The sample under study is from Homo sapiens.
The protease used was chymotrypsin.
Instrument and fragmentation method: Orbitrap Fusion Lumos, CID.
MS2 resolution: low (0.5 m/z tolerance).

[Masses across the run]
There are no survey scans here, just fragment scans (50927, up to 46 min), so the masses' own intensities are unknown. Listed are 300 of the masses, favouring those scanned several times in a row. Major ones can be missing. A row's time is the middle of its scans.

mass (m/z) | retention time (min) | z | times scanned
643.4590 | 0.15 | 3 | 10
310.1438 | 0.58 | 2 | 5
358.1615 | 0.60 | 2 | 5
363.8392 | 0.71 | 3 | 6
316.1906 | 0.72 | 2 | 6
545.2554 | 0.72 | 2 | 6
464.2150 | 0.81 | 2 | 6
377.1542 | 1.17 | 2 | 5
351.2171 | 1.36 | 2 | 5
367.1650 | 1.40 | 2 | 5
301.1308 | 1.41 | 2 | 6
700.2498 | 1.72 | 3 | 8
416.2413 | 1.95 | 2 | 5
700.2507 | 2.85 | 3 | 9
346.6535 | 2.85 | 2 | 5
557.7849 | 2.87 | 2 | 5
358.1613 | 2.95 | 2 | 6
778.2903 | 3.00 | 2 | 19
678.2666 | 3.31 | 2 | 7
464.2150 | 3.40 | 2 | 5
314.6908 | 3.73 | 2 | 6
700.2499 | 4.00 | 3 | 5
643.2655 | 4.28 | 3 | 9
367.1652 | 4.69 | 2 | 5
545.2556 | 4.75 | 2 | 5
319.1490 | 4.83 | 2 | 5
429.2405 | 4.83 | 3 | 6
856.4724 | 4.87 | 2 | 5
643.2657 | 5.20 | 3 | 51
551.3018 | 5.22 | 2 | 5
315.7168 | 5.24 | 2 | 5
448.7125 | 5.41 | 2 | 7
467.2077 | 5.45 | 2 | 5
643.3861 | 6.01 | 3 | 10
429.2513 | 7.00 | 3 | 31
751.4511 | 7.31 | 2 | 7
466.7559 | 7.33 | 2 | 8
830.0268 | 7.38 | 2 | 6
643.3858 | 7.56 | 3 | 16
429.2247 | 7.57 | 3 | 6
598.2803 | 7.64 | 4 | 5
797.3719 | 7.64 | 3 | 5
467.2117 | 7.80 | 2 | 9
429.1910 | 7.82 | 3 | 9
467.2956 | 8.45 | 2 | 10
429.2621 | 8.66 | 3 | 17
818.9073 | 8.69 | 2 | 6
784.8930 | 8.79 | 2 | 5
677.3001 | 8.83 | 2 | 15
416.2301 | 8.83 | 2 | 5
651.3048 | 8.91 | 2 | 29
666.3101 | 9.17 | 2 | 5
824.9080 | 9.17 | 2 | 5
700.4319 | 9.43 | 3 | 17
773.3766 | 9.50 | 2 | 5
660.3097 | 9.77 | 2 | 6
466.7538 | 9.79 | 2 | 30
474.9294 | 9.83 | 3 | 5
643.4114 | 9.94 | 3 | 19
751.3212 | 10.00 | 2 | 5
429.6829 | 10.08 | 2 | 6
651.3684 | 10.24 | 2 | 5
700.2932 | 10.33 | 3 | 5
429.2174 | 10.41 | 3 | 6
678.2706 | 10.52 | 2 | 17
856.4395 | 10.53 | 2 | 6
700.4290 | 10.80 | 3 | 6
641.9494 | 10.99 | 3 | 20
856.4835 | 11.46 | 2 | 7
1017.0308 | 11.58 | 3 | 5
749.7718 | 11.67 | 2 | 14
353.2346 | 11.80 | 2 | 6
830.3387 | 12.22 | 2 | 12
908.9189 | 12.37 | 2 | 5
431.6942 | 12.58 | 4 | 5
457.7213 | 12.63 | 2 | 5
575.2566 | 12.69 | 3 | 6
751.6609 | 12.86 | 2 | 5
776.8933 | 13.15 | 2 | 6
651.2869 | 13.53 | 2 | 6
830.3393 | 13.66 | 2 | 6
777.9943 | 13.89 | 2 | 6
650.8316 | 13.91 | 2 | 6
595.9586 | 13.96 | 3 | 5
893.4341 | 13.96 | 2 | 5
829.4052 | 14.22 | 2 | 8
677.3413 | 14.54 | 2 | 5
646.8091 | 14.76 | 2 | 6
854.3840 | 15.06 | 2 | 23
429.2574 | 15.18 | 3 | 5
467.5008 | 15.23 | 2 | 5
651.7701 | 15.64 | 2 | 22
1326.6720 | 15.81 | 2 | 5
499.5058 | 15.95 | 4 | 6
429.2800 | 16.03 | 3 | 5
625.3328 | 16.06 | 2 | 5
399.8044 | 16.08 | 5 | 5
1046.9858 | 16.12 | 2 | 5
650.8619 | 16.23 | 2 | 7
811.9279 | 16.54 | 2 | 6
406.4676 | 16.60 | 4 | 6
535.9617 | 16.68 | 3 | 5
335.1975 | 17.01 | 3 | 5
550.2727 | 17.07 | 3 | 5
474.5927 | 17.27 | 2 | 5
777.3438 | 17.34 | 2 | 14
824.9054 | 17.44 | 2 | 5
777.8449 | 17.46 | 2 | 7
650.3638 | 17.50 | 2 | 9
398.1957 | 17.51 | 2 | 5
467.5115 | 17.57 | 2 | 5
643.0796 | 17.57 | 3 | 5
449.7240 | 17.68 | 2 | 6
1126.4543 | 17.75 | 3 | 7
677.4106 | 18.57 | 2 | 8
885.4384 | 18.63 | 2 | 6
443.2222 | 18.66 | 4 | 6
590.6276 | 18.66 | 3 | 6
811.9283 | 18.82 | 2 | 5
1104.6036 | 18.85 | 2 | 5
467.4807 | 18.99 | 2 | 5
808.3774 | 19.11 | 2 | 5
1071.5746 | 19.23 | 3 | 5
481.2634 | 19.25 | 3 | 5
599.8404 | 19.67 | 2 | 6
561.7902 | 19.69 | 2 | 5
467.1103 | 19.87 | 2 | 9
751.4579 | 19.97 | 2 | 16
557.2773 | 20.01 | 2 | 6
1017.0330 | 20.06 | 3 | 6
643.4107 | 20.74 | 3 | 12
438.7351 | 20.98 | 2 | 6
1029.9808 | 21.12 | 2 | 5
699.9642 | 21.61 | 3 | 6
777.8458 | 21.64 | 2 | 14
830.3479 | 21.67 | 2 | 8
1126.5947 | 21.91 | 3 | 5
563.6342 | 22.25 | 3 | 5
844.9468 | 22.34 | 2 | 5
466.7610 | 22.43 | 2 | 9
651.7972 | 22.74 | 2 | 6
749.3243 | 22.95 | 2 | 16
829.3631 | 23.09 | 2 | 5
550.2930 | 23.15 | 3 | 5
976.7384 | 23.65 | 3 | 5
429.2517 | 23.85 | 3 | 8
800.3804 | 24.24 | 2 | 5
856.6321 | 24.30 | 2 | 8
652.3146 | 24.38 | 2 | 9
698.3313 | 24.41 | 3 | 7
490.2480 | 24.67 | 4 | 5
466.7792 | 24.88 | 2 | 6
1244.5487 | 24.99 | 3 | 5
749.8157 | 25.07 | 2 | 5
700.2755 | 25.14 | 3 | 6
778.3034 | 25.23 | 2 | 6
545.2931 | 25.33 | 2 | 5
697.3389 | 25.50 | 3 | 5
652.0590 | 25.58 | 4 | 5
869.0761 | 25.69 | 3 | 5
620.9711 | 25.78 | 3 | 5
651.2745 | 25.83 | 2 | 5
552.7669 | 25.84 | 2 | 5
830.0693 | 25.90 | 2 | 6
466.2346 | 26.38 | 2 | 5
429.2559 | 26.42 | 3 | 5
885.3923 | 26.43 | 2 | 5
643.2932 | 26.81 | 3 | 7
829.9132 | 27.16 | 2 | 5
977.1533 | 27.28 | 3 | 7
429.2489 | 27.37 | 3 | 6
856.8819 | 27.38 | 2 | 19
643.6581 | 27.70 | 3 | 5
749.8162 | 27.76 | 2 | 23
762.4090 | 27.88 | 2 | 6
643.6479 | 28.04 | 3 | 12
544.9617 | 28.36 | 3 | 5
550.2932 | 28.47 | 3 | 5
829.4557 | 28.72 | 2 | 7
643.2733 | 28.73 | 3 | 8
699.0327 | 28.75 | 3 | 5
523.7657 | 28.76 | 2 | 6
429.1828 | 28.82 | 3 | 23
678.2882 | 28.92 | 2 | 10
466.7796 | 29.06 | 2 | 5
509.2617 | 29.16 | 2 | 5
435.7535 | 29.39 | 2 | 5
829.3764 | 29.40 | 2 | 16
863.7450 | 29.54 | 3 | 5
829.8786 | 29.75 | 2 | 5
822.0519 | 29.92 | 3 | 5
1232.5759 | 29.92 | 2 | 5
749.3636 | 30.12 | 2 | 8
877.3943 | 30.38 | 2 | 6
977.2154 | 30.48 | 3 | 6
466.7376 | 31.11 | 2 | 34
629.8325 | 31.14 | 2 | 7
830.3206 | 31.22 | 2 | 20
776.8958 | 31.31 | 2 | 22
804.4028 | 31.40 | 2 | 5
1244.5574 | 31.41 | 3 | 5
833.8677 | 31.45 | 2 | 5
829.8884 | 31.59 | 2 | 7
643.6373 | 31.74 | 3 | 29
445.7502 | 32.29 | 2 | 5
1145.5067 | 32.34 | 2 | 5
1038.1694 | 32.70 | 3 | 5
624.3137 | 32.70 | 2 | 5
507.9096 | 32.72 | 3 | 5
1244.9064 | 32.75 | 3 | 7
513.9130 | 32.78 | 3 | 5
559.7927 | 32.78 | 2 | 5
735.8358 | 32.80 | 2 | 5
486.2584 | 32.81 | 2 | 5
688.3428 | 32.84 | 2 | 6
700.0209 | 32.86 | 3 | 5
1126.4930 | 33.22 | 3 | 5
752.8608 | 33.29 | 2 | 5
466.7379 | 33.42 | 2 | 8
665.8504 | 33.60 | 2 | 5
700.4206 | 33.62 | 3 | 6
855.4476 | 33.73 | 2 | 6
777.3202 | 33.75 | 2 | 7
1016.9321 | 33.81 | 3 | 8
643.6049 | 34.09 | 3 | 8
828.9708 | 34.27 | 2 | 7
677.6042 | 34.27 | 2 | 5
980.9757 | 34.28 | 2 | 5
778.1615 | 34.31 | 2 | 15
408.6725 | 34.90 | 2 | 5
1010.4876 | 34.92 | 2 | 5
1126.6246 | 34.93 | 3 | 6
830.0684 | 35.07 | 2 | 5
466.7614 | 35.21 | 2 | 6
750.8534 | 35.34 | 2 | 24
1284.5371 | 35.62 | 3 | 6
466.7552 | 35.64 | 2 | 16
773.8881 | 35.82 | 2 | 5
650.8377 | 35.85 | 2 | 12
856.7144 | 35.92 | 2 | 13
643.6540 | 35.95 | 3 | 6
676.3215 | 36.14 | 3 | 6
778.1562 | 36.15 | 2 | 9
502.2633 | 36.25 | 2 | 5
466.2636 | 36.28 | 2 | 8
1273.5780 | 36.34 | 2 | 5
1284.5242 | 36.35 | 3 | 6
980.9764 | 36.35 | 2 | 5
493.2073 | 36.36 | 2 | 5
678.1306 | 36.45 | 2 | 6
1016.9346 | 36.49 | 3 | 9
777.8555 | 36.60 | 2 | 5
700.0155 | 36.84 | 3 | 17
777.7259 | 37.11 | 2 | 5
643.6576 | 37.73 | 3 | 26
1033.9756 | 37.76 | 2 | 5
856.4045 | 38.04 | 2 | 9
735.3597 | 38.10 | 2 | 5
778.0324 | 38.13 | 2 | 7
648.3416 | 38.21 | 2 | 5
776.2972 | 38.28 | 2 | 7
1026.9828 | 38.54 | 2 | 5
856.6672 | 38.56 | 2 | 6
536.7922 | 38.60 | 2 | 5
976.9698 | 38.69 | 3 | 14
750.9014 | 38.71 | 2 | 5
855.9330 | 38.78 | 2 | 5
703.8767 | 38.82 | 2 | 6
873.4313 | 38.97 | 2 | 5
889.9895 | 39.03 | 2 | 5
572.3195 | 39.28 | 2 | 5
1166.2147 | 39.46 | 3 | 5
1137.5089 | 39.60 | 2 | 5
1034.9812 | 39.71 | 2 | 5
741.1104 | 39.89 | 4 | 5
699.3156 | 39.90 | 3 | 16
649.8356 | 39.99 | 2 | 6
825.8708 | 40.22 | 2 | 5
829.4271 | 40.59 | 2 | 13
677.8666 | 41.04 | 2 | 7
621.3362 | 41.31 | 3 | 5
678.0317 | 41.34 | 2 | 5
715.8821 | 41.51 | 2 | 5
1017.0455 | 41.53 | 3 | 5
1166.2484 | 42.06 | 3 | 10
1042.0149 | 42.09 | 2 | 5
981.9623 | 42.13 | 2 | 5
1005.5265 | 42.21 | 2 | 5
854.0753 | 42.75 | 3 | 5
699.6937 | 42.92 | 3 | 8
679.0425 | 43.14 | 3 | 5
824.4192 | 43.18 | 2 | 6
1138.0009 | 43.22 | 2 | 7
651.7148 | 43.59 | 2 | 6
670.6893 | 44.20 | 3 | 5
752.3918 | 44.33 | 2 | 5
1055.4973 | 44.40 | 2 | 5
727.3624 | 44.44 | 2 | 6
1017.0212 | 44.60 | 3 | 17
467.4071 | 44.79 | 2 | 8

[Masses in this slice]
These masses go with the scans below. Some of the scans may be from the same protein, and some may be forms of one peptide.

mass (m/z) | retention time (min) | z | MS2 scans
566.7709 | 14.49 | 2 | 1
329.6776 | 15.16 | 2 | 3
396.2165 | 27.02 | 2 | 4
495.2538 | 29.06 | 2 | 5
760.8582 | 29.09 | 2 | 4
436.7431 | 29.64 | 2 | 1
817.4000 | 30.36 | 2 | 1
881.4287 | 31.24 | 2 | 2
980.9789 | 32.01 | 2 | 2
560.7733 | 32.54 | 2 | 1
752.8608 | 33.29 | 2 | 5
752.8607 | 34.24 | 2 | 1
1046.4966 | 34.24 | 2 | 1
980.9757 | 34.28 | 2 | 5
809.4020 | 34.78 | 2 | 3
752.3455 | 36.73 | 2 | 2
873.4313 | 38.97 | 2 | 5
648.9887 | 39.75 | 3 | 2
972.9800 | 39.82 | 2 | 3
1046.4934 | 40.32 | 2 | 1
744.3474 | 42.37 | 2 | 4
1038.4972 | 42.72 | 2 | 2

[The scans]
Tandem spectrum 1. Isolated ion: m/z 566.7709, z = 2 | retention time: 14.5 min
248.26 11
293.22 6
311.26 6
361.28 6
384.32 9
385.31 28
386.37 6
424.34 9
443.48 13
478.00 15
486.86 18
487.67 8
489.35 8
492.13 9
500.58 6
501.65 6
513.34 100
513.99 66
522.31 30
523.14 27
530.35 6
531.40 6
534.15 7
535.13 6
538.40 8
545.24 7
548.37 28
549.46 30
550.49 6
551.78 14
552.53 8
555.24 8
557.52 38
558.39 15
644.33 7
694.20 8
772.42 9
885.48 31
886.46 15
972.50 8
Peak labels:
y3+ +SAA 248.26
y4+ +I 361.28
y5+ +Q 489.35
b3+ +QQQ 385.31
b5+ +MQ 644.33
b6+ +Q 772.42
b7+ +I 885.48
b8+ +S 972.50
p-H2O++ 557.52
b3+ isotope 386.37
b7+ isotope 886.46
Shortlist:
1) QQQMQQISAA: 0.99

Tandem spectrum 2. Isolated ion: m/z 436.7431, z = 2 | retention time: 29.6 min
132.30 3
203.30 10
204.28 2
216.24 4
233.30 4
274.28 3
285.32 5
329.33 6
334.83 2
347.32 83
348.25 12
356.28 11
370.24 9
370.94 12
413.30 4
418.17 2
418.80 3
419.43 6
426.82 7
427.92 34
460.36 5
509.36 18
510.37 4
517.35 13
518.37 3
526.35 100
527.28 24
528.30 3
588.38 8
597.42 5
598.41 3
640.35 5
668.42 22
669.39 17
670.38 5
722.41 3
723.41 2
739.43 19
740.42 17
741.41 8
Peak labels:
y2+ +TL 233.30
y3+ +N 347.32
y4+ +L 460.36
y5+ +G 517.35
y6+ +A 588.38
b3+ +GNL 285.32
b4+ +A 356.28
b5+ +G 413.30
b6+ +L 526.35
b7+ +N 640.35
b8+ +T 741.41
y3-H2O+ 329.33
b6-NH3+ 509.36
b8-H2O+ 723.41
p-H2O++ 427.92
b6-NH3+ isotope 510.37
y5+ isotope 518.37
b6+ isotope 527.28
Shortlist:
1) GNLAGLNTL: 0.99

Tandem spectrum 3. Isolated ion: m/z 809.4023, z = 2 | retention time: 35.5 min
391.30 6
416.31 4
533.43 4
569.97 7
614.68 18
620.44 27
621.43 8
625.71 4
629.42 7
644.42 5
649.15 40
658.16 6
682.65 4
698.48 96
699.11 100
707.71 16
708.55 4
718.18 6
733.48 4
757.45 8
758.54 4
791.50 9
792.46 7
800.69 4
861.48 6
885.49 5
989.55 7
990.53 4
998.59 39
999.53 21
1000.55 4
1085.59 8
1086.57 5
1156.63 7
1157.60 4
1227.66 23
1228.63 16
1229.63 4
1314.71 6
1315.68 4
Peak labels:
y3+ +SVW 391.30
y5+ +AA 533.43
y6+ +S 620.44
y7+ +I 733.48
y8+ +Q 861.48
y9+ +Q 989.55
b5+ 629.42
b6+ +Q 757.45
b7+ +Q 885.49
b8+ +I 998.59
b9+ +S 1085.59
b10+ +A 1156.63
b11+ +A 1227.66
b12+ +S 1314.71
p-H2O++ 800.69
y6+ isotope 621.43
b6+ isotope 758.54
y9+ isotope 990.53
b8+ isotope 999.53
b9+ isotope 1086.57
b10+ isotope 1157.60
b11+ isotope 1228.63
b12+ isotope 1315.68
Shortlist:
1) LQQQMQQISAASVW: 0.99

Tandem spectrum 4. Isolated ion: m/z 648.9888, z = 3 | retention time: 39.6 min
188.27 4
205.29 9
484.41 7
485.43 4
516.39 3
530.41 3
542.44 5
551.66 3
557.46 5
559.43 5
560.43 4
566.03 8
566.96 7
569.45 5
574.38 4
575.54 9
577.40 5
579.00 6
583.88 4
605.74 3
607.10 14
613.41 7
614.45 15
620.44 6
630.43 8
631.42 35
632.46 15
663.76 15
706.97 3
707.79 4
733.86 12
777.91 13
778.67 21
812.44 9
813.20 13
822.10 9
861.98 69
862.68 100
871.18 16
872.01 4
Peak labels:
y1+ +W 205.29
y6+ 620.44
b5+ 569.45
b10++ 607.10
b11++ +I 663.76
b12++ +S 706.97
b14++ +AA 777.91
b16++ +SV 871.18
b15-H2O++ 812.44
b16-H2O++ 861.98
Shortlist:
1) AQQLQQQMQQISAASVW: 0.90

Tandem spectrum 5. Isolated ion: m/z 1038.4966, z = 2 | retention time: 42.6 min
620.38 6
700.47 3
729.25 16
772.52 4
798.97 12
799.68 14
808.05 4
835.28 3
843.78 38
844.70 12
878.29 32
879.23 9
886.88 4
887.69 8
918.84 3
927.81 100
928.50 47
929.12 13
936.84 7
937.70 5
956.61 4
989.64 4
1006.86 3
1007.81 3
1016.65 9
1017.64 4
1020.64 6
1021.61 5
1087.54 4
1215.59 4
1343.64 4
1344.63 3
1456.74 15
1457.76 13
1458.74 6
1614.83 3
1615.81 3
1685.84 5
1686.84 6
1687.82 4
Against scan 3, the neutral mass is about 458.19 Da heavier. The peaks in common include that scan's y6+ and y9+. Moved by the same mass: scan 3's b5+ to 1087.54 (b9+ here), b6+ to 1215.59 (b10+ here), b7+ to 1343.64 (b11+ here), b8+ to 1456.74 (b12+ here), b10+ to 1614.83 (b14+ here).
Peak labels:
y6+ 620.38
y9+ +QQI 989.64
b6+ 700.47
b8+ +QQ 956.61
b9+ +M 1087.54
b10+ +Q 1215.59
b11+ +Q 1343.64
b12+ +I 1456.74
b14+ +SA 1614.83
b15+ +A 1685.84
a8+ 928.50
b11+ isotope 1344.63
b12+ isotope 1457.76
b14+ isotope 1615.81
b15+ isotope 1686.84
Shortlist:
1) MAQQLQQQMQQISAASVW: 0.90

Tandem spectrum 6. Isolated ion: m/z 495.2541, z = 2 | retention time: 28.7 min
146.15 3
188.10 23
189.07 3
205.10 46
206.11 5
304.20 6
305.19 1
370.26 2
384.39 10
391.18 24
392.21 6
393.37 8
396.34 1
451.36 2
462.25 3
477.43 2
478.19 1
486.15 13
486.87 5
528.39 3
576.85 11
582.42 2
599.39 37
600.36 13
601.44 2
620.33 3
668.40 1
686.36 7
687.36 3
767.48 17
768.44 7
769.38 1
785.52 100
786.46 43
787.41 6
Against scan 3, this peptide measures about 628.30 Da lighter. The peaks in common include that scan's y3+ and y6+. Shifted by that mass: that scan's b8+ to 370.26 (b3+ here), b10+ to 528.39 (b5+ here), b11+ to 599.39 (b6+ here), b12+ to 686.36 (b7+ here).
Peak labels:
y1+ +W 205.10
y2+ +V 304.20
y3+ +S 391.18
y4+ +A 462.25
y6+ +SA 620.33
b3+ +QQI 370.26
b5+ +SA 528.39
b6+ +A 599.39
b7+ +S 686.36
b8+ +V 785.52
y1-NH3+ 188.10
b7-H2O+ 668.40
b8-H2O+ 767.48
p-H2O++ 486.15
y3+ isotope 392.21
b6+ isotope 600.36
b7+ isotope 687.36
b8+ isotope 786.46
Shortlist:
1) QQISAASVW: 0.99

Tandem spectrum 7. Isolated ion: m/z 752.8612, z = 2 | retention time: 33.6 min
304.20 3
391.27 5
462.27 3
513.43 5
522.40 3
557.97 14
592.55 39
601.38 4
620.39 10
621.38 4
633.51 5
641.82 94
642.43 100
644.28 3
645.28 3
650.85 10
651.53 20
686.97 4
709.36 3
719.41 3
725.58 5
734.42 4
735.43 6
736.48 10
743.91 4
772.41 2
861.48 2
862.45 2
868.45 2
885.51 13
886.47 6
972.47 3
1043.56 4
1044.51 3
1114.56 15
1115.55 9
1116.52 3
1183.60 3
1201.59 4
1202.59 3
Against scan 3, the neutral mass is about 113.08 Da lighter. The peaks in common include that scan's y3+, y6+ and y8+. Moved by the same mass: scan 3's b6+ to 644.28 (b5+ here), b7+ to 772.41 (b6+ here), b8+ to 885.51 (b7+ here), b9+ to 972.47 (b8+ here), b10+ to 1043.56 (b9+ here).
Peak labels:
y2+ +VW 304.20
y3+ +S 391.27
y4+ +A 462.27
y6+ +SA 620.39
y8+ +QI 861.48
b5+ 644.28
b6+ +Q 772.41
b7+ +I 885.51
b8+ +S 972.47
b9+ +A 1043.56
b10+ +A 1114.56
b11+ +S 1201.59
b7-NH3+ 868.45
b11-H2O+ 1183.60
p-H2O++ 743.91
y6+ isotope 621.38
b7+ isotope 886.47
b9+ isotope 1044.51
b10+ isotope 1115.55
b11+ isotope 1202.59
Shortlist:
1) QQQMQQISAASVW: 0.90

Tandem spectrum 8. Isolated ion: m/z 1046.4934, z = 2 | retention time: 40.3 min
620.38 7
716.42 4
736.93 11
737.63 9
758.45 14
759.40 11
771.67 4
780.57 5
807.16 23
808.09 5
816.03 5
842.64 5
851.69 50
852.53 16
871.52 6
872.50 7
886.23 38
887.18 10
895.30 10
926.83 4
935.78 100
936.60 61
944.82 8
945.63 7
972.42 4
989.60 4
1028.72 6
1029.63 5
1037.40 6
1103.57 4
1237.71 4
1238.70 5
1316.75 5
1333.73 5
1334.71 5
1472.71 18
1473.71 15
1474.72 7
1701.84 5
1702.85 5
Compared with scan 5, the neutral mass is about 15.99 Da heavier. Shared peaks include that scan's y6+ and y9+. Shifted by that mass: that scan's b6+ to 716.42, b12+ to 1472.71, b15+ to 1701.84.
Peak labels:
y6+ 620.38
y9+ +QQI 989.60
b6+ 716.42
b12+ 1472.71
b15+ +SAA 1701.84
p-H2O++ 1037.40
b12+ isotope 1473.71
b15+ isotope 1702.85
Shortlist:
1) M[Oxidation]AQQLQQQMQQISAASVW: 0.85
2) MAQQLQQQM[Oxidation]QQISAASVW: 0.05
Same sequence; the site is what is uncertain.

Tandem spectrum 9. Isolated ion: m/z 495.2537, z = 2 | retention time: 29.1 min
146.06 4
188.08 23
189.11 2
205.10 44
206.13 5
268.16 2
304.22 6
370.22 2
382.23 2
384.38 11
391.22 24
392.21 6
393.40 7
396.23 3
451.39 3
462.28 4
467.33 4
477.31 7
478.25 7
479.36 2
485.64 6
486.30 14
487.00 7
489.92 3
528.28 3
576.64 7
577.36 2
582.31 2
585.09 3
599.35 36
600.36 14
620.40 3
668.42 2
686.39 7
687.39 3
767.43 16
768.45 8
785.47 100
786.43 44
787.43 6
Same precursor as scan 6 and at about the same time. The peaks in common include scan 6's b6+, b7+, b8+, y1+, y2+, y3+, y4+ and y6+.
Peak labels:
y1+ +W 205.10
y2+ +V 304.22
y3+ +S 391.22
y4+ +A 462.28
y6+ +SA 620.40
b3+ +QQI 370.22
b5+ +SA 528.28
b6+ +A 599.35
b7+ +S 686.39
b8+ +V 785.47
y1-NH3+ 188.08
b6-NH3+ 582.31
b7-H2O+ 668.42
b8-H2O+ 767.43
p-H2O++ 486.30
y3+ isotope 392.21
b6+ isotope 600.36
b7+ isotope 687.39
b8+ isotope 786.43
Shortlist:
1) QQISAASVW: 0.99

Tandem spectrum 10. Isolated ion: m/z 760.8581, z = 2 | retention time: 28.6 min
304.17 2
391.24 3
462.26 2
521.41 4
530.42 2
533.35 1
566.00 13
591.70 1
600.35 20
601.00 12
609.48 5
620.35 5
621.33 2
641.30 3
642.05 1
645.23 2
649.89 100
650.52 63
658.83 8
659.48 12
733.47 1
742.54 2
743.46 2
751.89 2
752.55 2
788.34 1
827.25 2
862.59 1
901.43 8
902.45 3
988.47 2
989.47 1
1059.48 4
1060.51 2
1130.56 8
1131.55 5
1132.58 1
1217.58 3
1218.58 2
Relative to scan 7, the neutral mass is about 15.99 Da heavier. Shared peaks include that scan's y2+, y3+, y4+ and y6+. Shifted by that mass: scan 7's b6+ to 788.34, b7+ to 901.43, b8+ to 988.47, b9+ to 1059.48, b10+ to 1130.56.
Peak labels:
y2+ +VW 304.17
y3+ +S 391.24
y4+ +A 462.26
y6+ +SA 620.35
b6+ 788.34
b7+ +I 901.43
b8+ +S 988.47
b9+ +A 1059.48
b10+ +A 1130.56
b11+ +S 1217.58
y6+ isotope 621.33
b7+ isotope 902.45
b9+ isotope 1060.51
b10+ isotope 1131.55
b11+ isotope 1218.58
Shortlist:
1) QQQM[Oxidation]QQISAASVW: 0.90

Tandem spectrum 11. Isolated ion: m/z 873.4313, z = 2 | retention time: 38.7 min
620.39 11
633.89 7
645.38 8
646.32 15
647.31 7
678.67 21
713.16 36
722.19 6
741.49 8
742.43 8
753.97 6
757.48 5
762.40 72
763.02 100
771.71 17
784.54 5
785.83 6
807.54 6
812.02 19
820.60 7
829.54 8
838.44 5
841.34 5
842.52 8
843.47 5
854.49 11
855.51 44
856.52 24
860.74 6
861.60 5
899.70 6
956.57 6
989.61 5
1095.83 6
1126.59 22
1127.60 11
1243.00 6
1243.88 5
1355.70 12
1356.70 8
Relative to scan 3, this peptide measures about 128.06 Da heavier. The peaks in common include that scan's y6+ and y9+. Moved by the same mass: that scan's b5+ to 757.48 (b6+ here), b8+ to 1126.59 (b9+ here), b11+ to 1355.70 (b12+ here).
Peak labels:
y6+ 620.39
y9+ +QQI 989.61
b6+ 757.48
b9+ +QQI 1126.59
b12+ +SAA 1355.70
b9+ isotope 1127.60
b12+ isotope 1356.70
Shortlist:
1) QLQQQMQQISAASVW: 0.65
2) something unlisted: 0.35

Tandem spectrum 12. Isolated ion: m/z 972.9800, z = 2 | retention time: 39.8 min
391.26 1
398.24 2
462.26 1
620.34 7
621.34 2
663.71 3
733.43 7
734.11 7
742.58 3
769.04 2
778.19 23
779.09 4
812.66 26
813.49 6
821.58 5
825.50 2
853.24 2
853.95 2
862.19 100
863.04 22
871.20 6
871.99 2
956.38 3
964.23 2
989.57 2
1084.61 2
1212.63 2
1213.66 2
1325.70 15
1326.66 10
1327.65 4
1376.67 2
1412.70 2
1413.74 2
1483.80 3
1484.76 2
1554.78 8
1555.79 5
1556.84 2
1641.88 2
Against scan 5, this peptide measures about 131.03 Da lighter. The peaks in common include scan 5's y6+ and y9+. Shifted by that mass: that scan's b8+ to 825.50 (b7+ here), b9+ to 956.38 (b8+ here), b10+ to 1084.61 (b9+ here), b11+ to 1212.63 (b10+ here), b12+ to 1325.70 (b11+ here).
Peak labels:
y3+ +SVW 391.26
y4+ +A 462.26
y6+ +SA 620.34
y7+ +I 733.43
y9+ +QQ 989.57
b7+ 825.50
b8+ +M 956.38
b9+ +Q 1084.61
b10+ +Q 1212.63
b11+ +I 1325.70
b12+ +S 1412.70
b13+ +A 1483.80
b14+ +A 1554.78
b15+ +S 1641.88
p-H2O++ 964.23
y6+ isotope 621.34
b10+ isotope 1213.66
b11+ isotope 1326.66
b12+ isotope 1413.74
b13+ isotope 1484.76
b14+ isotope 1555.79
Shortlist:
1) AQQLQQQMQQISAASVW: 0.99

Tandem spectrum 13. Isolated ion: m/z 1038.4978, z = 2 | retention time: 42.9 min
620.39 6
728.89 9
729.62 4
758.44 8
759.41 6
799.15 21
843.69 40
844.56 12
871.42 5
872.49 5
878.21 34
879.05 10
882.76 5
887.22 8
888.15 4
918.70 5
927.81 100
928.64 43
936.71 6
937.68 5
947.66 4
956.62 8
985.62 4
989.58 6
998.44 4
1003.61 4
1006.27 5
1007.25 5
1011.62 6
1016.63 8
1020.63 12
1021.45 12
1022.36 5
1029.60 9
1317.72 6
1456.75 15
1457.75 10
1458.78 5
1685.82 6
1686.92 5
The same precursor as scan 5 and at about the same time. The peaks in common include that scan's b8+, b12+, b15+, y6+ and y9+.
Peak labels:
y6+ 620.39
y9+ +QQI 989.58
b8+ 956.62
b12+ 1456.75
b15+ +SAA 1685.82
p-H2O++ 1029.60
b12+ isotope 1457.75
b15+ isotope 1686.92
Shortlist:
1) MAQQLQQQMQQISAASVW: 0.60
2) something unlisted: 0.40

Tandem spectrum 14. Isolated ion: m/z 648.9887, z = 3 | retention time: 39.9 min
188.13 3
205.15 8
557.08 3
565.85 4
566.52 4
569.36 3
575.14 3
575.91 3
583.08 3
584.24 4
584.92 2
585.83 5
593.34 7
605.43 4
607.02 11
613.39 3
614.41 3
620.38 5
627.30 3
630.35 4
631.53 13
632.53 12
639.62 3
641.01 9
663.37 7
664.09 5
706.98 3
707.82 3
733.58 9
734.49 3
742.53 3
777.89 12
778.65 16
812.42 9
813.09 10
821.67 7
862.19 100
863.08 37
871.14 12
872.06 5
The same precursor as scan 4 and at about the same time. Shared peaks include scan 4's b5+, b10++, b11++, b12++, b14++, b16++, y1+ and y6+.
Peak labels:
y1+ +W 205.15
y6+ 620.38
b5+ 569.36
b10++ 607.02
b11++ +I 663.37
b12++ +S 706.98
b13++ +A 742.53
b14++ +A 777.89
b15++ +S 821.67
b16++ +V 871.14
b15-H2O++ 812.42
b16-H2O++ 862.19
y7+ or b13-H2O++ 733.58
Shortlist:
1) AQQLQQQMQQISAASVW: 0.90

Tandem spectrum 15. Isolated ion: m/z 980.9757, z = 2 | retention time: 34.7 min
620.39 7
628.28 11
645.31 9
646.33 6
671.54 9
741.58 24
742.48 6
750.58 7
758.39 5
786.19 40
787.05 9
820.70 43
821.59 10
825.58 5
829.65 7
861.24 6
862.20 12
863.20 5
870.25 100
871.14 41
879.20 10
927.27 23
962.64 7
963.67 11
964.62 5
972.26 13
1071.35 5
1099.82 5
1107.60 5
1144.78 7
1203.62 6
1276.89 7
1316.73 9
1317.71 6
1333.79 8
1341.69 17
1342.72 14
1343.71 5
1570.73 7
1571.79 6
Relative to scan 12, the neutral mass is about 15.99 Da heavier. The peaks in common include that scan's b7+ and y6+. Shifted by that mass: scan 12's b11+ to 1341.69, b14+ to 1570.73.
Peak labels:
y6+ 620.39
y8+ +QI 861.24
b7+ 825.58
b11+ 1341.69
b14+ +SAA 1570.73
b11+ isotope 1342.72
b14+ isotope 1571.79
Shortlist:
1) AQQLQQQM[Oxidation]QQISAASVW: 0.85
2) something unlisted: 0.15

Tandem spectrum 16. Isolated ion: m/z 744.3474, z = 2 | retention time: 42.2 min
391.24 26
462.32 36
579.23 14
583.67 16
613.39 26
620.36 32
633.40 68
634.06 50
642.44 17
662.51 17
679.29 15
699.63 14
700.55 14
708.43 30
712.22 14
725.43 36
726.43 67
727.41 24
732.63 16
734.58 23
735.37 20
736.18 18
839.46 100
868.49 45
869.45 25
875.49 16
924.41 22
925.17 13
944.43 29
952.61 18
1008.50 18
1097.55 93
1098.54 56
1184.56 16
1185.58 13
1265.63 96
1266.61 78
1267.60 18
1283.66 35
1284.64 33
Against scan 7, this peptide measures about 17.03 Da lighter. Shared peaks include that scan's y3+, y4+ and y6+. Shifted by that mass: scan 7's b7+ to 868.49, b10+ to 1097.55, b11+ to 1184.56.
Peak labels:
y3+ +SVW 391.24
y4+ +A 462.32
y6+ +SA 620.36
b7+ 868.49
b10+ +SAA 1097.55
b11+ +S 1184.56
b12+ +V 1283.66
b9-H2O+ 1008.50
b12-H2O+ 1265.63
b7+ isotope 869.45
b10+ isotope 1098.54
b11+ isotope 1185.58
b12-H2O+ isotope 1266.61
b12+ isotope 1284.64
Shortlist:
1) [Gln->pyro-Glu]-QQQMQQISAASVW: 0.90

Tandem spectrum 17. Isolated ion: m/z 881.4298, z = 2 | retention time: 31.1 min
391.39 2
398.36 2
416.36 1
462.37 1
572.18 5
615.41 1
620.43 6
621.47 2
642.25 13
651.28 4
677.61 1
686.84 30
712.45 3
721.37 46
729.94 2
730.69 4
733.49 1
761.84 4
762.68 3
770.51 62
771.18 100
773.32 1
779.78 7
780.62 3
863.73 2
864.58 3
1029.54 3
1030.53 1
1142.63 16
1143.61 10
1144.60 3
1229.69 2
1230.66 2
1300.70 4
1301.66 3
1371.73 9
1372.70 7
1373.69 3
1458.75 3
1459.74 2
Compared with scan 15, this peptide measures about 199.09 Da lighter. Recurring here: that scan's y6+. Moved by the same mass: scan 15's b11+ to 1142.63 (b9+ here), b14+ to 1371.73 (b12+ here).
Peak labels:
y3+ +SVW 391.39
y4+ +A 462.37
y6+ +SA 620.43
b8+ 1029.54
b9+ +I 1142.63
b10+ +S 1229.69
b11+ +A 1300.70
b12+ +A 1371.73
b13+ +S 1458.75
y6+ isotope 621.47
b8+ isotope 1030.53
b9+ isotope 1143.61
b10+ isotope 1230.66
b11+ isotope 1301.66
b12+ isotope 1372.70
b13+ isotope 1459.74
Shortlist:
1) QLQQQM[Oxidation]QQISAASVW: 0.90

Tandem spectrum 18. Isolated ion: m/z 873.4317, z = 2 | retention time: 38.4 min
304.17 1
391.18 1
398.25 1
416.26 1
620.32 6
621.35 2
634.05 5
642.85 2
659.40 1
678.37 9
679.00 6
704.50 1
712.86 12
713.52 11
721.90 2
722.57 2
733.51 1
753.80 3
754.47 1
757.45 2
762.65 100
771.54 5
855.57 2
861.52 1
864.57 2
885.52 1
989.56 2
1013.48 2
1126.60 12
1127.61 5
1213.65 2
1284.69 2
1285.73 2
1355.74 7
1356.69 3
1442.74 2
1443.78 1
Compared with scan 17, the neutral mass is about 16.00 Da lighter. Recurring here: scan 17's y6+. Shifted by that mass: that scan's b8+ to 1013.48, b9+ to 1126.60, b10+ to 1213.65, b11+ to 1284.69, b12+ to 1355.74.
Peak labels:
y2+ +VW 304.17
y6+ 620.32
y9+ +QQI 989.56
b6+ 757.45
b8+ +QQ 1013.48
b9+ +I 1126.60
b10+ +S 1213.65
b11+ +A 1284.69
b12+ +A 1355.74
b13+ +S 1442.74
y6+ isotope 621.35
b9+ isotope 1127.61
b11+ isotope 1285.73
b12+ isotope 1356.69
b13+ isotope 1443.78
Shortlist:
1) QLQQQMQQISAASVW: 0.99

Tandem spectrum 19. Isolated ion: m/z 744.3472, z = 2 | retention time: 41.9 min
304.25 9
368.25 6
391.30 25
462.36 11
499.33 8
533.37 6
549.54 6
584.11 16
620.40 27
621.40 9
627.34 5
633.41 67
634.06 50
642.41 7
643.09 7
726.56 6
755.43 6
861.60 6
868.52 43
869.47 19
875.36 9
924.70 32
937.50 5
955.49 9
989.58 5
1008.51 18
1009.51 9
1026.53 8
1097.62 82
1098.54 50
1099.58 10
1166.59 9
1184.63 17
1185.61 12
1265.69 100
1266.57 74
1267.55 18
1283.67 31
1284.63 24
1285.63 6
The same precursor as scan 16 and at about the same time. Recurring here: scan 16's b7+, b10+, b11+, b12+, y3+, y4+ and y6+.
Peak labels:
y2+ +VW 304.25
y3+ +S 391.30
y4+ +A 462.36
y5+ +A 533.37
y6+ +S 620.40
y8+ +QI 861.60
y9+ +Q 989.58
b3+ +[Gln->pyro-Glu]-QQQ 368.25
b4+ +M 499.33
b5+ +Q 627.34
b6+ +Q 755.43
b7+ +I 868.52
b8+ +S 955.49
b9+ +A 1026.53
b10+ +A 1097.62
b11+ +S 1184.63
b12+ +V 1283.67
b8-H2O+ 937.50
b9-H2O+ 1008.51
b11-H2O+ 1166.59
b12-H2O+ 1265.69
y6+ isotope 621.40
b7+ isotope 869.47
b10+ isotope 1098.54
b11+ isotope 1185.61
b12-H2O+ isotope 1266.57
b12+ isotope 1284.63
Shortlist:
1) [Gln->pyro-Glu]-QQQMQQISAASVW: 0.99

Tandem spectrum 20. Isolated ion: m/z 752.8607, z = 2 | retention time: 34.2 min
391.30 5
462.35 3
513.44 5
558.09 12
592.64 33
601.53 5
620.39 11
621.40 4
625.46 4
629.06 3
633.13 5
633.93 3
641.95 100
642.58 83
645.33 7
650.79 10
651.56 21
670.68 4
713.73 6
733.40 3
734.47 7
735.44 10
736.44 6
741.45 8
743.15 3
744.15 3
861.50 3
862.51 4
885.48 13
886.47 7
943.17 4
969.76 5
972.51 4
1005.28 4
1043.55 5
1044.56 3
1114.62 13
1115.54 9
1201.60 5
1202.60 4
Same precursor as scan 7. Shared peaks include that scan's b7+, b9+, b10+, b11+, y3+, y4+, y6+ and y8+.
Peak labels:
y3+ +SVW 391.30
y4+ +A 462.35
y6+ +SA 620.39
y7+ +I 733.40
y8+ +Q 861.50
b7+ 885.48
b9+ +SA 1043.55
b10+ +A 1114.62
b11+ +S 1201.60
y6+ isotope 621.40
b7+ isotope 886.47
b9+ isotope 1044.56
b10+ isotope 1115.54
b11+ isotope 1202.60
Shortlist:
1) QQQMQQISAASVW: 0.90

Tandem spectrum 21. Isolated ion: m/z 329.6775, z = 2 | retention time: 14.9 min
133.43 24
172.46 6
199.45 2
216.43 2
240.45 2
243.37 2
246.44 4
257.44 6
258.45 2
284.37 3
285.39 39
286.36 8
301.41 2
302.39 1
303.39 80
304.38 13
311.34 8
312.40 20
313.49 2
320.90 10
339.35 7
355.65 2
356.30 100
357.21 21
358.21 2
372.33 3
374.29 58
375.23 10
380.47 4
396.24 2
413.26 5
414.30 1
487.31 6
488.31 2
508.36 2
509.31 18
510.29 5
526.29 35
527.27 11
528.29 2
Compared with scan 2, the neutral mass is about 214.13 Da lighter. Shared peaks include that scan's b3+, b4+, b5+ and b6+. Shifted by that mass: that scan's y3+ to 133.43 (y1+ here), y4+ to 246.44 (y2+ here), y5+ to 303.39 (y3+ here), y6+ to 374.29 (y4+ here).
Peak labels:
y1+ +N 133.43
y2+ +L 246.44
y3+ +G 303.39
y4+ +A 374.29
y5+ +L 487.31
b3+ +GNL 285.39
b4+ +A 356.30
b5+ +G 413.26
b6+ +L 526.29
b4-NH3+ 339.35
b6-H2O+ 508.36
b6-NH3+ 509.31
a3+ 257.44
p-H2O++ 320.90
b4+ isotope 357.21
y4+ isotope 375.23
b5+ isotope 414.30
y5+ isotope 488.31
b6-NH3+ isotope 510.29
b6+ isotope 527.27
Shortlist:
1) GNLAGLN: 0.98

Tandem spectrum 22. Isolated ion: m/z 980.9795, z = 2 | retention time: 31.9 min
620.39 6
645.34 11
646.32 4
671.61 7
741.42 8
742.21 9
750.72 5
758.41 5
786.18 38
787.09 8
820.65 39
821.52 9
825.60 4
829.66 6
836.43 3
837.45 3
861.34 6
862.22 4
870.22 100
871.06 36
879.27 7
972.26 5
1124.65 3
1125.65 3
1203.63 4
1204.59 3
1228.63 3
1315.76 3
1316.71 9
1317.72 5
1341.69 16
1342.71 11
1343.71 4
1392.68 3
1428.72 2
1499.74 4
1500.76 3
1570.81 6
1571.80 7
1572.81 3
The same precursor as scan 15, but 3 min earlier. Shared peaks include scan 15's b7+, b11+, b14+, y6+ and y8+.
Peak labels:
y6+ 620.39
y8+ +QI 861.34
y12+ 1392.68
b7+ 825.60
b10+ +M[Oxidation]QQ 1228.63
b11+ +I 1341.69
b12+ +S 1428.72
b13+ +A 1499.74
b14+ +A 1570.81
y8+ isotope 862.22
b11+ isotope 1342.71
b13+ isotope 1500.76
b14+ isotope 1571.80
Shortlist:
1) AQQLQQQM[Oxidation]QQISAASVW: 0.90

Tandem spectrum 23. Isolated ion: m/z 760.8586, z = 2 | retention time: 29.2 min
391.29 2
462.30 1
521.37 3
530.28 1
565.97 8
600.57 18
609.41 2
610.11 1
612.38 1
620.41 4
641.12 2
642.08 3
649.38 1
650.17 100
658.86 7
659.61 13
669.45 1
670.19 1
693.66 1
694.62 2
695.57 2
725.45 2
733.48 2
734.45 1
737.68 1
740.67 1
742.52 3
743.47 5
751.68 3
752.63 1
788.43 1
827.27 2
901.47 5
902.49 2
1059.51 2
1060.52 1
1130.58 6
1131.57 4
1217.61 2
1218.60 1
Same precursor as scan 10. The peaks in common include that scan's b6+, b7+, b9+, b10+, b11+, y3+, y4+ and y6+.
Peak labels:
y3+ +SVW 391.29
y4+ +A 462.30
y6+ +SA 620.41
y7+ +I 733.48
b6+ 788.43
b7+ +I 901.47
b9+ +SA 1059.51
b10+ +A 1130.58
b11+ +S 1217.61
y7+ isotope 734.45
b7+ isotope 902.49
b9+ isotope 1060.52
b10+ isotope 1131.57
b11+ isotope 1218.60
Shortlist:
1) QQQM[Oxidation]QQISAASVW: 0.90

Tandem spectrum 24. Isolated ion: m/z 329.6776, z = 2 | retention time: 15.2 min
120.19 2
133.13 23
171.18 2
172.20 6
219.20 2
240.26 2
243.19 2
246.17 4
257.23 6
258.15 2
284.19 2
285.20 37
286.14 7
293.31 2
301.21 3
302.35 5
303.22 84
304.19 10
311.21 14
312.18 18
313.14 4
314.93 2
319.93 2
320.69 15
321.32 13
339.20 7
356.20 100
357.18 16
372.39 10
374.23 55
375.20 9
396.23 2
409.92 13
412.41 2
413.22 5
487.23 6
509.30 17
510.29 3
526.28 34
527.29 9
Same precursor as scan 21 and at about the same time. Shared peaks include that scan's b4+, b5+, b6+, y1+, y2+, y3+, y4+ and y5+.
Peak labels:
y1+ +N 133.13
y2+ +L 246.17
y3+ +G 303.22
y4+ +A 374.23
y5+ +L 487.23
b2+ +GN 172.20
b3+ +L 285.20
b4+ +A 356.20
b5+ +G 413.22
b6+ +L 526.28
b4-NH3+ 339.20
b5-NH3+ 396.23
b6-NH3+ 509.30
a3+ 257.23
p-H2O++ 320.69
y4+ isotope 375.20
b6-NH3+ isotope 510.29
b6+ isotope 527.29
Shortlist:
1) GNLAGLN: 0.99

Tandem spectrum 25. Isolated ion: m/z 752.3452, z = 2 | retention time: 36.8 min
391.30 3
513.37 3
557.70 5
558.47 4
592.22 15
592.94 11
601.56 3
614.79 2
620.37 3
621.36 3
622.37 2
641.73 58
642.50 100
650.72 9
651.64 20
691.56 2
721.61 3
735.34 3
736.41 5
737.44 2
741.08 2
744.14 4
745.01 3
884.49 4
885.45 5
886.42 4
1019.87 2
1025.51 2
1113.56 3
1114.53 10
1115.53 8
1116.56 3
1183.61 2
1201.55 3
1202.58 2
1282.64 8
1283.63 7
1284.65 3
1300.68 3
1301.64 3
Peak labels:
y3+ +SVW 391.30
y6+ +SAA 620.37
b7+ 884.49
b10+ +SAA 1113.56
b9-NH3+ 1025.51
b11-NH3+ 1183.61
b12-NH3+ 1282.64
b12-NH3+ isotope 1283.63
Shortlist:
1) [Gln->pyro-Glu]-QQQM[Oxidation]QQISAASVW: 0.45
2) AMTSLDYSRFQAN: 0.20
3) something unlisted: 0.35
The fragments do not clearly separate these candidates.

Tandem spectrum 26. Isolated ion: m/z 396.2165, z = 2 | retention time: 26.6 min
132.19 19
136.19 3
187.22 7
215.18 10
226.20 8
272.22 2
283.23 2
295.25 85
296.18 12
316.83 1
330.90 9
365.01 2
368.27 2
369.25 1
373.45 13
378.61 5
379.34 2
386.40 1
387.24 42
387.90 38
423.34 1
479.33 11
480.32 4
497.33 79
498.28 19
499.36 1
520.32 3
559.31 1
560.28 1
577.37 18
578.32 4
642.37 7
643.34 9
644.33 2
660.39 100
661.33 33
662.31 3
Peak labels:
y1+ +L 132.19
y2+ +Y 295.25
y4+ +PQ 520.32
y5+ +G 577.37
b2+ +TL 215.18
b3+ +G 272.22
b5+ +PQ 497.33
b6+ +Y 660.39
b5-H2O+ 479.33
b6-H2O+ 642.37
b6-NH3+ 643.34
a2+ 187.22
p-H2O++ 387.24
immonium Y 136.19
b5+ isotope 498.28
y5+ isotope 578.32
b6-NH3+ isotope 644.33
b6+ isotope 661.33
Shortlist:
1) TLGPQYL: 0.99

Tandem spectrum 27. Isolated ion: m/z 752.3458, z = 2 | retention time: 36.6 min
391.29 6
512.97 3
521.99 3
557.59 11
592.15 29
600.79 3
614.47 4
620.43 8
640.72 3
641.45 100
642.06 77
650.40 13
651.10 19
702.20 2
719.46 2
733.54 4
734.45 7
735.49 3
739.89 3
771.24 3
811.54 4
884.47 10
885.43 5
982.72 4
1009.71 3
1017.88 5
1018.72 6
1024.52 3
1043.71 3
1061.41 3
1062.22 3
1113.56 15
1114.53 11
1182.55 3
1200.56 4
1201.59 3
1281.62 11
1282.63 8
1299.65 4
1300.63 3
Against scan 16, this peptide measures about 16.00 Da heavier. Recurring here: scan 16's y3+ and y6+. Moved by the same mass: that scan's b7+ to 884.47, b10+ to 1113.56, b11+ to 1200.56, b12+ to 1299.65.
Peak labels:
y3+ +SVW 391.29
y6+ +SAA 620.43
y7+ +I 733.54
b6+ 771.24
b7+ +I 884.47
b10+ +SAA 1113.56
b11+ +S 1200.56
b12+ +V 1299.65
b9-H2O+ 1024.52
b11-H2O+ 1182.55
b12-H2O+ 1281.62
b7+ isotope 885.43
b10+ isotope 1114.53
b11+ isotope 1201.59
b12+ isotope 1300.63
Shortlist:
1) [Gln->pyro-Glu]-QQQM[Oxidation]QQISAASVW: 0.90

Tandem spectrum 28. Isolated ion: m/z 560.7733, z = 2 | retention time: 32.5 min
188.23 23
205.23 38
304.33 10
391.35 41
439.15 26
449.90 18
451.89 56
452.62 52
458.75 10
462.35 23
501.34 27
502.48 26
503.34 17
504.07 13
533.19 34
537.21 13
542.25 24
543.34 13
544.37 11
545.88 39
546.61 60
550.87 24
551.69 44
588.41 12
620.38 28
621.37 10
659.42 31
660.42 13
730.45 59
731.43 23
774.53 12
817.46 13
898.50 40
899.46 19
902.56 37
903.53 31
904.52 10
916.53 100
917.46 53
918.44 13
Compared with scan 6, the neutral mass is about 131.04 Da heavier. Recurring here: that scan's y1+, y2+, y3+, y4+ and y6+. Shifted by that mass: that scan's b3+ to 501.34 (b4+ here), b5+ to 659.42 (b6+ here), b6+ to 730.45 (b7+ here), b7+ to 817.46 (b8+ here), b8+ to 916.53 (b9+ here).
Peak labels:
y1+ +W 205.23
y2+ +V 304.33
y3+ +S 391.35
y4+ +A 462.35
y5+ +A 533.19
y6+ +S 620.38
b4+ 501.34
b5+ +S 588.41
b6+ +A 659.42
b7+ +A 730.45
b8+ +S 817.46
b9+ +V 916.53
b9-H2O+ 898.50
p-H2O++ 551.69
y6+ isotope 621.37
b6+ isotope 660.42
b7+ isotope 731.43
b9-H2O+ isotope 899.46
b9+ isotope 917.46
Shortlist:
1) MQQISAASVW: 0.99

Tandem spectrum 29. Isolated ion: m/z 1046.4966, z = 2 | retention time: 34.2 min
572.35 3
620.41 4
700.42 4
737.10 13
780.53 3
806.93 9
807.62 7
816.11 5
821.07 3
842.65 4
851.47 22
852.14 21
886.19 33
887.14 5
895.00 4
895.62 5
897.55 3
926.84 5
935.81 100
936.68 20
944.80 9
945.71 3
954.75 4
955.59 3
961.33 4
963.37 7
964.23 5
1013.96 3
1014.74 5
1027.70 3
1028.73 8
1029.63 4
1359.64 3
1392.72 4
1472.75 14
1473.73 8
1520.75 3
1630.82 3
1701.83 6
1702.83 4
Same precursor as scan 8, but 6 min earlier. A modification may sit on another residue here, which would move the fragments between the two sites. Recurring here: scan 8's b12+, b15+ and y6+.
Peak labels:
y6+ 620.41
y12+ 1392.72
y13+ +Q 1520.75
b5+ 572.35
b6+ +Q 700.42
b11+ 1359.64
b12+ +I 1472.75
b14+ +SA 1630.82
b15+ +A 1701.83
b12+ isotope 1473.73
b15+ isotope 1702.83
Shortlist:
1) MAQQLQQQM[Oxidation]QQISAASVW: 0.90

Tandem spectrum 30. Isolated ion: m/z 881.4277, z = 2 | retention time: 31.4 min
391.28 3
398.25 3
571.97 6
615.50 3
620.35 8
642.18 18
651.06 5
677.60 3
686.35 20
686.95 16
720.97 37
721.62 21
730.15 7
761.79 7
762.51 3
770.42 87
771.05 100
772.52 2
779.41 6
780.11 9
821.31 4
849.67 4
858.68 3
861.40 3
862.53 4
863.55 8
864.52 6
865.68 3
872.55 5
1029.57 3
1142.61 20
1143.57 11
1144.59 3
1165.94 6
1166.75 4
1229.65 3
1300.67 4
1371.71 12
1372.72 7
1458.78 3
The same precursor as scan 17 and at about the same time. The peaks in common include that scan's b8+, b9+, b10+, b11+, b12+, b13+, y3+ and y6+.
Peak labels:
y3+ +SVW 391.28
y6+ +SAA 620.35
y8+ +QI 861.40
b8+ 1029.57
b9+ +I 1142.61
b10+ +S 1229.65
b11+ +A 1300.67
b12+ +A 1371.71
b13+ +S 1458.78
p-H2O++ 872.55
b9+ isotope 1143.57
b12+ isotope 1372.72
Shortlist:
1) QLQQQM[Oxidation]QQISAASVW: 0.90

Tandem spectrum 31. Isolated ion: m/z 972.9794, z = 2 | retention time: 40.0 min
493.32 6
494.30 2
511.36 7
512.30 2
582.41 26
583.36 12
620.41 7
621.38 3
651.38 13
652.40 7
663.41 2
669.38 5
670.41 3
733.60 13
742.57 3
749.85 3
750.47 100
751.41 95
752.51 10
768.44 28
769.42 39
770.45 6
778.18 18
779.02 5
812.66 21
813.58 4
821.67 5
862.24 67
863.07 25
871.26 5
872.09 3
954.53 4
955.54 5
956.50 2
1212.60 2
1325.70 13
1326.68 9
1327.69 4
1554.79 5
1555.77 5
The same precursor as scan 12 and at about the same time. Shared peaks include that scan's b10+, b11+, b14+, y6+ and y7+.
Peak labels:
y6+ 620.41
y7+ +I 733.60
b10+ 1212.60
b11+ +I 1325.70
b14+ +SAA 1554.79
a6+ 669.38
y6+ isotope 621.38
b11+ isotope 1326.68
b14+ isotope 1555.77
Shortlist:
1) AQQLQQQMQQISAASVW: 0.90

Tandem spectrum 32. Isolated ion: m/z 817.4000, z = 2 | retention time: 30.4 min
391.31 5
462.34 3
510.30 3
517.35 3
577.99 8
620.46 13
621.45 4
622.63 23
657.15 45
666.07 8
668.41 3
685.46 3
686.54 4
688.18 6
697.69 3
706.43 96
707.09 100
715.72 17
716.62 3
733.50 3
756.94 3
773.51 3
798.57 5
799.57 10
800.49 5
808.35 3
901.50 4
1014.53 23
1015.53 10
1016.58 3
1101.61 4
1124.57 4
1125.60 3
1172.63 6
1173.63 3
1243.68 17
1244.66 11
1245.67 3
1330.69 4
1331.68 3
Compared with scan 3, the neutral mass is about 16.00 Da heavier. The peaks in common include scan 3's y3+, y6+ and y7+. Moved by the same mass: scan 3's b6+ to 773.51, b7+ to 901.50, b8+ to 1014.53, b9+ to 1101.61, b10+ to 1172.63.
Peak labels:
y3+ +SVW 391.31
y4+ +A 462.34
y6+ +SA 620.46
y7+ +I 733.50
b6+ 773.51
b7+ +Q 901.50
b8+ +I 1014.53
b9+ +S 1101.61
b10+ +A 1172.63
b11+ +A 1243.68
b12+ +S 1330.69
y6+ isotope 621.45
b8+ isotope 1015.53
b10+ isotope 1173.63
b11+ isotope 1244.66
b12+ isotope 1331.68
Shortlist:
1) LQQQM[Oxidation]QQISAASVW: 0.99

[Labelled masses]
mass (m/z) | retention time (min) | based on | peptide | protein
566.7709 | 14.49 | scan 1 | QQQMQQISAA | CELF1
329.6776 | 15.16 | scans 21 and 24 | GNLAGLN | CELF1
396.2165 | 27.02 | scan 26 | TLGPQYL | CELF1
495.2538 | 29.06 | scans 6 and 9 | QQISAASVW | CELF1
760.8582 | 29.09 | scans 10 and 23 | QQQM[Oxidation]QQISAASVW | CELF1
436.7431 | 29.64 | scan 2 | GNLAGLNTL | CELF1
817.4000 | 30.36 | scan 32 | LQQQM[Oxidation]QQISAASVW | CELF1
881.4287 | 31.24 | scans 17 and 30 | QLQQQM[Oxidation]QQISAASVW | CELF1
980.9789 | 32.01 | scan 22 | AQQLQQQM[Oxidation]QQISAASVW | CELF1
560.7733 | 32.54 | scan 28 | MQQISAASVW | CELF1
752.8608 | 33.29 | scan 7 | QQQMQQISAASVW | CELF1
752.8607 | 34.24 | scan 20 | QQQMQQISAASVW | CELF1
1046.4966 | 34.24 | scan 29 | MAQQLQQQM[Oxidation]QQISAASVW | CELF1
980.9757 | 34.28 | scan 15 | AQQLQQQM[Oxidation]QQISAASVW | CELF1
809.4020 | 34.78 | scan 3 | LQQQMQQISAASVW | CELF1
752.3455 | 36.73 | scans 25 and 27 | [Gln->pyro-Glu]-QQQM[Oxidation]QQISAASVW | CELF1
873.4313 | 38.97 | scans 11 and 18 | QLQQQMQQISAASVW | CELF1
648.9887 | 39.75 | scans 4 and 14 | AQQLQQQMQQISAASVW | CELF1
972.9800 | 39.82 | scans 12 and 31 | AQQLQQQMQQISAASVW | CELF1
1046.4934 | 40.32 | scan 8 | M[Oxidation]AQQLQQQMQQISAASVW (site uncertain) | CELF1
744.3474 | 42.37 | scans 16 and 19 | [Gln->pyro-Glu]-QQQMQQISAASVW | CELF1
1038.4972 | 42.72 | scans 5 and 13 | MAQQLQQQMQQISAASVW | CELF1

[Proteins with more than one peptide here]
- Scans 1, 2, 3, 4, 5, 6, 7, 8, 9, 10, 12, 14, 15, 16, 17, 18, 19, 20, 21, 22, 23, 24, 26, 27, 28, 29, 30, 31 and 32: 11 peptides of CUGBP Elav-like family member 1 (CELF1, Q92879). These scans cover residues 197-228 of its 486 residues. Scans 11, 13 and 25 may belong here too.